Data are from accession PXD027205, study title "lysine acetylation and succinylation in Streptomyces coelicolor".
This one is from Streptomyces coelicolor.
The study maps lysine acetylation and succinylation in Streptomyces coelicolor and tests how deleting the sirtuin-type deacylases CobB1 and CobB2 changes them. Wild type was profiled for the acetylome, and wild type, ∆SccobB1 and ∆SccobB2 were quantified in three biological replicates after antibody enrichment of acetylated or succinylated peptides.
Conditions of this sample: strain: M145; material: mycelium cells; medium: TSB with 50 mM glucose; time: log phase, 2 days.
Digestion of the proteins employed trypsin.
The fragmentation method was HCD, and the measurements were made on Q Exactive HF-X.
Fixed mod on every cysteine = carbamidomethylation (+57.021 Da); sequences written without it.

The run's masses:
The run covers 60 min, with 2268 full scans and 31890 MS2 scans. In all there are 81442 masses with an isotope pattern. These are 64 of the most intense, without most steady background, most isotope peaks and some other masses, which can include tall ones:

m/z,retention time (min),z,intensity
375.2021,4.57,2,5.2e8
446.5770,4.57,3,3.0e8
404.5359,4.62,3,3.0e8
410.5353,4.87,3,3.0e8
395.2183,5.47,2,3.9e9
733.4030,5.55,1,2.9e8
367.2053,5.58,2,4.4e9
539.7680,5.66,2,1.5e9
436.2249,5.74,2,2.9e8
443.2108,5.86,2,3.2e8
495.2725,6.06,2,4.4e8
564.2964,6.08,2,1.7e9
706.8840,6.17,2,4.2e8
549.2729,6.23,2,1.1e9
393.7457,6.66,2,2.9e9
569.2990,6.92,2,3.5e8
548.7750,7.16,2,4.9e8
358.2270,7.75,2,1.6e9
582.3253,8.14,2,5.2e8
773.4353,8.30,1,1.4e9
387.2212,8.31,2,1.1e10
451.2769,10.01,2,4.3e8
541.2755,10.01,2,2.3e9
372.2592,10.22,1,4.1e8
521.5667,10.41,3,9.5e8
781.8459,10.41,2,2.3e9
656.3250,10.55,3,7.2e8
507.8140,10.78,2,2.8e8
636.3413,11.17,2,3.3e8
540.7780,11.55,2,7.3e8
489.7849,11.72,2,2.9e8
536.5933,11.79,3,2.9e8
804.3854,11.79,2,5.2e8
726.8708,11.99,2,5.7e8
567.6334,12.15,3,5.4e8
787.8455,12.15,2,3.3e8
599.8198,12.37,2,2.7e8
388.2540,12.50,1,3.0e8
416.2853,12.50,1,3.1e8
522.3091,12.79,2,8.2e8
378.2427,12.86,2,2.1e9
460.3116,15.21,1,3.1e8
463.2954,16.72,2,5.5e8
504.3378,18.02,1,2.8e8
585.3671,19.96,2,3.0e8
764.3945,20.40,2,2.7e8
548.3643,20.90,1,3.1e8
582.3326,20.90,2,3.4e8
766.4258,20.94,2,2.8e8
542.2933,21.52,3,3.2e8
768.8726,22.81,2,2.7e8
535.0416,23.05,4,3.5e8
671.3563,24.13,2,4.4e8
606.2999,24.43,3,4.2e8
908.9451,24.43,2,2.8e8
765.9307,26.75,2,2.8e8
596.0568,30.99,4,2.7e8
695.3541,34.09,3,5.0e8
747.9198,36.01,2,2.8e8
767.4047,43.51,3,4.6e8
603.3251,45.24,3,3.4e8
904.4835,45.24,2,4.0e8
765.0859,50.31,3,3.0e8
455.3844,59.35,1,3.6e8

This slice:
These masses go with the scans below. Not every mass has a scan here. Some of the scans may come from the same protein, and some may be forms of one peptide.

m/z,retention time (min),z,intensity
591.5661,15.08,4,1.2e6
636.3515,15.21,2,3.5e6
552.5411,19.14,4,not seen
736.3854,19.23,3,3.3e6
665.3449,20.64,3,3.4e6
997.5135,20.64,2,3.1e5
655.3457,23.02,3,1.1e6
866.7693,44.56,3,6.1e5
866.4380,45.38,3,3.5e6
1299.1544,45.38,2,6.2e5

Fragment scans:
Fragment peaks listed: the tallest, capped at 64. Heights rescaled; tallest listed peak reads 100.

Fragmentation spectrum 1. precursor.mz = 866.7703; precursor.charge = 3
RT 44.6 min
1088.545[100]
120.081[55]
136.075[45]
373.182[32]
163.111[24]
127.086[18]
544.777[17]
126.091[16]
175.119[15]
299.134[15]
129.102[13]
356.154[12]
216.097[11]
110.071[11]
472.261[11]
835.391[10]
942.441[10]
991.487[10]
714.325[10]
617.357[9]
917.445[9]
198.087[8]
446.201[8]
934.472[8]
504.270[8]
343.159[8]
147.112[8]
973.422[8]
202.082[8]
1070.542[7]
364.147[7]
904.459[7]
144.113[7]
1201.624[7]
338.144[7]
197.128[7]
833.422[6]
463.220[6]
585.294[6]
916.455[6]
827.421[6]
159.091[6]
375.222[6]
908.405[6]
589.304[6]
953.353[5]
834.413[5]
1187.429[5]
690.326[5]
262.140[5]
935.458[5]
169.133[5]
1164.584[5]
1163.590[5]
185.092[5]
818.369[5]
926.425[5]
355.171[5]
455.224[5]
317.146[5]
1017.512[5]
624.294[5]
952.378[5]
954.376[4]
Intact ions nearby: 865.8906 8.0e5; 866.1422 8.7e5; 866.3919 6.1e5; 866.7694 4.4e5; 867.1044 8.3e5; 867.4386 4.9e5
Putative IDs: {"NSK(+43.01)VSEFVFTNTLPSASELELDK": "90%"}
Assigned peaks: 120.081: Imm-F, 129.102: y1-H2O, 147.112: y1, 185.092: int(PS), 198.087: int(TN-H2O), 202.082: b2, 216.097: int(TN), 262.140: y2, 299.134: int(TNT-H2O), 317.146: int(TNT), 343.159: int(PSAS), 355.171: b3-H2O, 356.154: b3-NH3, 364.147: int(SEF), 373.182: b3, 375.222: y3, 455.224: b4-NH3, 463.220: int(VSEF), 504.270: y4, 544.777: y10++, 690.326: b12-H2O++, 818.369: b7-NH3, 833.422: y7, 835.391: b7, 904.459: y8, 916.455: b8-H2O, 917.445: b8-NH3, 934.472: b8, 991.487: y9, 1070.542: y10-H2O, 1088.545: y10, 1201.624: y11

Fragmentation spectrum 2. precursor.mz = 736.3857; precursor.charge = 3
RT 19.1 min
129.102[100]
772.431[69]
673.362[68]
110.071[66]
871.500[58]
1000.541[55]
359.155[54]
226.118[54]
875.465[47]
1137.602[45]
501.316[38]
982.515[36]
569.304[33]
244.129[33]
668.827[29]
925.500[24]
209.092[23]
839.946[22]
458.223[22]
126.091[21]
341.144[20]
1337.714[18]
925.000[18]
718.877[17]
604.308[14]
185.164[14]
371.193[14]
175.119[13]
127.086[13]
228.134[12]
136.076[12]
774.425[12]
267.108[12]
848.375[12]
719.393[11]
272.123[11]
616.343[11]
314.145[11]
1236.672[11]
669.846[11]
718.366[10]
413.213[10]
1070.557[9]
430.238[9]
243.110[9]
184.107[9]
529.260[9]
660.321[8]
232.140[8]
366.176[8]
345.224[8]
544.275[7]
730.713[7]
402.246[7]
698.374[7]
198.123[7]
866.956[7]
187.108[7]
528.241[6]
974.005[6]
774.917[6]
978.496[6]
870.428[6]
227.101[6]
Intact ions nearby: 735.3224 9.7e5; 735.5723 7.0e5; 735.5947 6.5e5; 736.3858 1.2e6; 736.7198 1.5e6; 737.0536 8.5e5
Putative IDs: {"DKDVANQVTVHEVVGDVK(+42.01)GR": "99%"}
Assigned peaks: 110.071: Imm-H, 126.091: Imm-K(ac)-NH3, 175.119: y1, 226.118: b2-H2O, 227.101: b2-NH3, 228.134: int(QV), 232.140: y2, 243.110: int(NQ), 244.129: b2, 267.108: int(HE), 272.123: int(VGD), 314.145: int(ANQ), 341.144: b3-H2O, 359.155: b3, 366.176: int(VHE), 371.193: int(VVGD), 402.246: y3, 413.213: int(VANQ), 458.223: b4, 501.316: y4, 529.260: b5, 569.304: y10++, 604.308: b11++, 616.343: y5, 660.321: b12-NH3++, 668.827: b12++, 673.362: y6, 718.366: b13++, 730.713: prec-NH3+++, 772.431: y7, 839.946: y15++, 866.956: y16-NH3++, 870.428: b8, 871.500: y8, 875.465: y16++, 925.000: y17++, 925.500: y17++ M+1, 974.005: y18-NH3++, 982.515: y18++, 1000.541: y9, 1070.557: b10, 1137.602: y10, 1236.672: y11, 1337.714: y12

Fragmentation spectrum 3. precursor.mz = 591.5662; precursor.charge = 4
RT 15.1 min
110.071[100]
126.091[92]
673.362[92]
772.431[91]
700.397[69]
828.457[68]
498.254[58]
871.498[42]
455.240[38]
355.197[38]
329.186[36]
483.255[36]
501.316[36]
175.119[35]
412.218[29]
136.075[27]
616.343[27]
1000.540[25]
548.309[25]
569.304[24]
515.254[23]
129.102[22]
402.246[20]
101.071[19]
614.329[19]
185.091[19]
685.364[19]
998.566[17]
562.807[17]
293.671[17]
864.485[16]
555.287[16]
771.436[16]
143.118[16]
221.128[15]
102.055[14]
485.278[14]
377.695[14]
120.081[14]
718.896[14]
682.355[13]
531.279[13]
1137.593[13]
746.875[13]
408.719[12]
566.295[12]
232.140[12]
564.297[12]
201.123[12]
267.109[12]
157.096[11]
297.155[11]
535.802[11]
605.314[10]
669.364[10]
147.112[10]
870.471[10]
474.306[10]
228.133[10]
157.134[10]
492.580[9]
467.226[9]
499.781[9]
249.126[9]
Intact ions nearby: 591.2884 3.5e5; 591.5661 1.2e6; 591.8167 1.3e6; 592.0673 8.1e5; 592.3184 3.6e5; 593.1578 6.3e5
Against scan 2, the neutral mass is about 156.10 Da heavier. Shared peaks include that scan's y4, y5, y6, y7, y8, y9, y10 and y10++. Moved by the same mass, divided by the ion's charge: scan 2's b3 to 515.254 (b4 here), b4 to 614.329 (b5 here), b5 to 685.364 (b6 here), b11++ to 682.355 (b12++ here), b12++ to 746.875 (b13++ here).
Putative IDs: {"RDKDVANQVTVHEVVGDVK(+42.01)GR": "99%"}
Assigned peaks: 101.071: Imm-Q, 102.055: Imm-E, 110.071: Imm-H, 126.091: Imm-K(ac)-NH3, 129.102: int(VG-CO), 143.118: Imm-K(ac), 157.096: int(VG), 175.119: y1, 201.123: int(VT), 228.133: int(QV), 232.140: y2, 249.126: b4-H2O++, 267.109: int(HE), 402.246: y3, 455.240: b12+++, 467.226: int(TVHE), 498.254: b13+++, 501.316: y4, 515.254: b4, 531.279: b14+++, 555.287: b10-H2O++, 564.297: b10++, 569.304: y10++, 605.314: b11-NH3++, 614.329: b5, 616.343: y5, 669.364: y12++, 673.362: y6, 682.355: b12++, 685.364: b6, 718.896: y13++, 746.875: b13++, 772.431: y7, 871.498: y8, 1000.540: y9, 1137.593: y10

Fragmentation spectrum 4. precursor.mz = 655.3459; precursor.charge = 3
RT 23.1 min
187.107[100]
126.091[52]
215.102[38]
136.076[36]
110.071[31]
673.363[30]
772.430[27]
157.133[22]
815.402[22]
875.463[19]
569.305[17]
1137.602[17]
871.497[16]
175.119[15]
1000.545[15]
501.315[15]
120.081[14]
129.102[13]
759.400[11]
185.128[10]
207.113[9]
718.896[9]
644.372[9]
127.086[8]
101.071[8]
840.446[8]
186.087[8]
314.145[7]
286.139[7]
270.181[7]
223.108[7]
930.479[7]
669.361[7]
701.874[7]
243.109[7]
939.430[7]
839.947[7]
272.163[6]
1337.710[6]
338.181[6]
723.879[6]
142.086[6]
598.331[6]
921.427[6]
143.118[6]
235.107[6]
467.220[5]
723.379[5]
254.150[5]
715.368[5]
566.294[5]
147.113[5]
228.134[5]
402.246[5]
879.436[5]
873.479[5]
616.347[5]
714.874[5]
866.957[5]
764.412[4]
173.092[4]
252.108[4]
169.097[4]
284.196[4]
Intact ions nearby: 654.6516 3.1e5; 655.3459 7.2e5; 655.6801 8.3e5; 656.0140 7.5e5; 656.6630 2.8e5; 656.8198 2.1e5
Relative to scan 2, this peptide measures about 243.12 Da lighter. Shared peaks include scan 2's y7, y8, y9, y10, y10++, y12, y15++ and y16++. Shifted by that mass: scan 2's b4 to 215.102 (b2 here), b5 to 286.139 (b3 here).
Putative IDs: {"DVANQVTVHEVVGDVK(+42.01)GR": "99%"}
Assigned peaks: 101.071: Imm-Q, 110.071: Imm-H, 126.091: Imm-K(ac)-NH3, 143.118: Imm-K(ac), 175.119: y1, 186.087: int(AN), 187.107: a2, 215.102: b2, 228.134: int(QV), 243.109: int(NQ), 270.181: int(VK(+42.01)), 286.139: b3, 314.145: int(ANQ), 338.181: int(TVH), 402.246: y3, 501.315: y4, 569.305: y10++, 598.331: y5-H2O, 616.347: y5, 669.361: y12++, 673.363: y6, 718.896: y13++, 772.430: y7, 839.947: y15++, 840.446: y15++ M+1, 866.957: b16++, 871.497: y8, 875.463: y16++, 1000.545: y9, 1137.602: y10, 1337.710: y12

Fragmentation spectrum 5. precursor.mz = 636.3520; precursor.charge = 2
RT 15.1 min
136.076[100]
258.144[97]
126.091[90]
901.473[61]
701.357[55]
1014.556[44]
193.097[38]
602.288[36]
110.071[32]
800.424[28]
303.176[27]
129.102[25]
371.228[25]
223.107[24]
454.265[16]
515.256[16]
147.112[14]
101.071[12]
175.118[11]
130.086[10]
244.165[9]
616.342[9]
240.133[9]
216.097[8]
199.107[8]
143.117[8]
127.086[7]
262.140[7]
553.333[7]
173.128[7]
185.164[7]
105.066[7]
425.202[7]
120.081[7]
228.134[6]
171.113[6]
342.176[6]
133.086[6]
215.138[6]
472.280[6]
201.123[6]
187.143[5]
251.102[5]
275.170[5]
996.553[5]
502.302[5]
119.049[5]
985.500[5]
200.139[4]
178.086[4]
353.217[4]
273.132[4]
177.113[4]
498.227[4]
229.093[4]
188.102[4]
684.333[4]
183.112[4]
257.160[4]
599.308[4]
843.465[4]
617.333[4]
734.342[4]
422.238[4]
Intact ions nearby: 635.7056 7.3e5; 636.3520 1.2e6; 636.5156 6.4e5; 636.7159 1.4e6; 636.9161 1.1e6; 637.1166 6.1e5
Putative IDs: {"SK(+42.01)LTVVSPDAGR": "99%"}
Assigned peaks: 126.091: Imm-K(ac)-NH3, 143.117: Imm-K(ac), 173.128: int(TV-CO), 175.118: y1, 183.112: int(TV-H2O), 187.143: int(LT-CO), 201.123: int(TV), 215.138: int(LT), 240.133: b2-H2O, 258.144: b2, 303.176: y3, 342.176: y7-H2O++, 353.217: b3-H2O, 371.228: b3, 454.265: b4-H2O, 472.280: b4, 498.227: y5-NH3, 515.256: y5, 553.333: b5-H2O, 602.288: y6, 684.333: y7-NH3, 701.357: y7, 800.424: y8, 901.473: y9, 996.553: y10-H2O, 1014.556: y10

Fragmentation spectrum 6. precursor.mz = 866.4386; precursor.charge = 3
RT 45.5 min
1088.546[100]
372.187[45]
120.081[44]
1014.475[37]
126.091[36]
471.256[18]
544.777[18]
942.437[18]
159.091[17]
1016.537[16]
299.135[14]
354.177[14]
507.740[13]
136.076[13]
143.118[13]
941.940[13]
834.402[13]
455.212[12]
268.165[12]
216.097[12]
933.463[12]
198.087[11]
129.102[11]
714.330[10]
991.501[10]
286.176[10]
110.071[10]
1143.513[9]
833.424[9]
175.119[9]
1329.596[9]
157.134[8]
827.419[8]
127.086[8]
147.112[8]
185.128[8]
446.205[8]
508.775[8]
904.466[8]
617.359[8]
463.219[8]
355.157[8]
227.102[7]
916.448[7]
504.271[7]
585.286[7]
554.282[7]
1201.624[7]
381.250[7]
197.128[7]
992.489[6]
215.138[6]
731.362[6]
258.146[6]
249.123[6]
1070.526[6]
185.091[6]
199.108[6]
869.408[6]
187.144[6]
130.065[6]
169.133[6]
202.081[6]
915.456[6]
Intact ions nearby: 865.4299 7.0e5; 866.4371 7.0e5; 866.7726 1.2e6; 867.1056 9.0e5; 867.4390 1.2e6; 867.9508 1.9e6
Compared with scan 1, this peptide measures about 1.00 Da lighter. Recurring here: that scan's y1, y4, y7, y8, y9, y10, y10++ and y11. Moved by the same mass: scan 1's b3 to 372.187, b7 to 834.402, b8 to 933.463.
Putative IDs: {"NSK(+42.01)VSEFVFTNTLPSASELELDK": "99%"}
Assigned peaks: 120.081: Imm-F, 126.091: Imm-K(ac)-NH3, 129.102: y1-H2O, 143.118: Imm-K(ac), 147.112: y1, 185.091: int(PS), 187.144: int(TL-CO), 197.128: int(TL-H2O), 198.087: int(TN-H2O), 202.081: b2, 215.138: int(TL), 216.097: int(TN), 249.123: int(FT), 258.146: int(SK(+42.01)), 354.177: b3-H2O, 355.157: b3-NH3, 372.187: b3, 463.219: int(VSEF), 471.256: b4, 504.271: y4, 544.777: y10++, 585.286: int(PSASEL), 617.359: y5, 833.424: y7, 834.402: b7, 904.466: y8, 915.456: b8-H2O, 916.448: b8-NH3, 933.463: b8, 991.501: y9, 1070.526: y10-H2O, 1088.546: y10, 1201.624: y11

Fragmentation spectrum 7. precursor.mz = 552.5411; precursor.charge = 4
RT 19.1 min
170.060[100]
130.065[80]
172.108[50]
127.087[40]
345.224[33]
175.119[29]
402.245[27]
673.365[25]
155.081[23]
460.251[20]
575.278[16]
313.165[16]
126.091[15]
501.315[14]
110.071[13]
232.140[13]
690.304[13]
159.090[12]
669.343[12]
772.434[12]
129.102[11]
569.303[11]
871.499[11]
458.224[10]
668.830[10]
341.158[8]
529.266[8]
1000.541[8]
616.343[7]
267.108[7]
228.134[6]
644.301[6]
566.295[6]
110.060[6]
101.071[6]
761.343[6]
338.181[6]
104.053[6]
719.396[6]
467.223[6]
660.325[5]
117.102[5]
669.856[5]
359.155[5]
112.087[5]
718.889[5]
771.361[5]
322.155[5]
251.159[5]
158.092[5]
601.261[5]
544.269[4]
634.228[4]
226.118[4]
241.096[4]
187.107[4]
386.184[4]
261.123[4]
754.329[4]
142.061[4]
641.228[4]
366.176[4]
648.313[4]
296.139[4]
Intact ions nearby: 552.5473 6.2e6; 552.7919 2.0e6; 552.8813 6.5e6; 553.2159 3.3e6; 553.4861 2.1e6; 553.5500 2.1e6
The same neutral mass as scan 2, in a different charge state and at about the same time. Recurring here: that scan's y3, y4, y5, y6, y7, y8, y9 and y10++.
Putative IDs: {"DKDVANQVTVHEVVGDVK(+42.01)GR": "99%"}
Assigned peaks: 101.071: Imm-Q, 110.071: Imm-H, 112.087: Imm-R-NH3, 126.091: Imm-K(ac)-NH3, 158.092: y1-NH3, 175.119: y1, 226.118: b2-H2O, 232.140: y2, 251.159: y4++, 322.155: b6++, 338.181: int(TVH), 359.155: b3, 366.176: int(VHE), 386.184: b7++, 402.245: y3, 458.224: b4, 467.223: int(TVHE), 501.315: y4, 529.266: b5, 569.303: y10++, 616.343: y5, 668.830: b12++, 673.365: y6, 718.889: y13++, 719.396: y13++ M+1, 754.329: b7-NH3, 771.361: b7, 772.434: y7, 871.499: y8, 1000.541: y9

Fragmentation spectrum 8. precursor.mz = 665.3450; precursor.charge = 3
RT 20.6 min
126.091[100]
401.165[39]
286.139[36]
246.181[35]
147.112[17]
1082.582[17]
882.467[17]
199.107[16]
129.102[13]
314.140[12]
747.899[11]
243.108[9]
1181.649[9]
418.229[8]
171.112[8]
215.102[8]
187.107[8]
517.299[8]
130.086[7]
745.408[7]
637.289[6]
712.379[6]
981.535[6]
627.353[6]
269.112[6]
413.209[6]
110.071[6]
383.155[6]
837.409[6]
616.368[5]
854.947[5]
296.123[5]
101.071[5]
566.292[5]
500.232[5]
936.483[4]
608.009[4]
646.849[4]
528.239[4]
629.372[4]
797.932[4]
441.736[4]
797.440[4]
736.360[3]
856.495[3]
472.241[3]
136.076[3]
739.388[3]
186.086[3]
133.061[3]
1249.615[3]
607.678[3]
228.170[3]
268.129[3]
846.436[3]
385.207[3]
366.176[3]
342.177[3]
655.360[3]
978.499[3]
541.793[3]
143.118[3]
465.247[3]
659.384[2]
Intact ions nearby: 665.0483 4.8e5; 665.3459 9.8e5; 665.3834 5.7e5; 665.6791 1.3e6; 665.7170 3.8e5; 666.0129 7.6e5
Putative IDs: {"DK(+42.01)DVANQVTVHEVVGDVK": "99%"}
Assigned peaks: 101.071: Imm-Q, 110.071: Imm-H, 126.091: Imm-K(ac)-NH3, 129.102: y1-H2O, 130.086: y1-NH3, 143.118: Imm-K(ac), 147.112: y1, 171.112: int(VA), 186.086: int(AN), 187.107: int(DV-CO), 215.102: int(DV), 228.170: y2-H2O, 243.108: int(NQ), 246.181: y2, 268.129: b2-H2O, 269.112: b2-NH3, 286.139: b2, 342.177: int(NQV), 366.176: int(VHE), 383.155: b3-H2O, 385.207: int(K(+42.01)DV), 401.165: b3, 418.229: y4, 441.736: y8++, 465.247: int(VHEV), 472.241: a4, 500.232: b4, 517.299: y5, 541.793: y10++, 616.368: y6, 646.849: y12-NH3++, 655.360: y12++, 712.379: y13++, 739.388: y14-NH3++, 745.408: y7, 747.899: y14++, 846.436: y16-NH3++, 854.947: y16++, 882.467: y8, 981.535: y9, 1082.582: y10, 1181.649: y11, 1249.615: b11

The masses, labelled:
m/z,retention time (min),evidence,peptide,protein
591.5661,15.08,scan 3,RDKDVANQVTVHEVVGDVK(+42.01)GR,prs
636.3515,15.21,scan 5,SK(+42.01)LTVVSPDAGR,prs
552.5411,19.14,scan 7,DKDVANQVTVHEVVGDVK(+42.01)GR,prs
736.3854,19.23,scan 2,DKDVANQVTVHEVVGDVK(+42.01)GR,prs
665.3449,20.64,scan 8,DK(+42.01)DVANQVTVHEVVGDVK,prs
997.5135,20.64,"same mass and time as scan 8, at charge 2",DK(+42.01)DVANQVTVHEVVGDVK,prs
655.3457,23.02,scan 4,DVANQVTVHEVVGDVK(+42.01)GR,prs
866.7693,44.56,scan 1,NSK(+43.01)VSEFVFTNTLPSASELELDK,prs
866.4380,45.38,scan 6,NSK(+42.01)VSEFVFTNTLPSASELELDK,prs
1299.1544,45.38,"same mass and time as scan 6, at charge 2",NSK(+42.01)VSEFVFTNTLPSASELELDK,prs

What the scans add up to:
- Scans 1, 2, 3, 4, 5, 6, 7 and 8: 6 peptides of Ribose-phosphate pyrophosphokinase (prs, Q9K3U0). These scans cover residues 170-181, 203-223 and 272-294 of its 324 residues.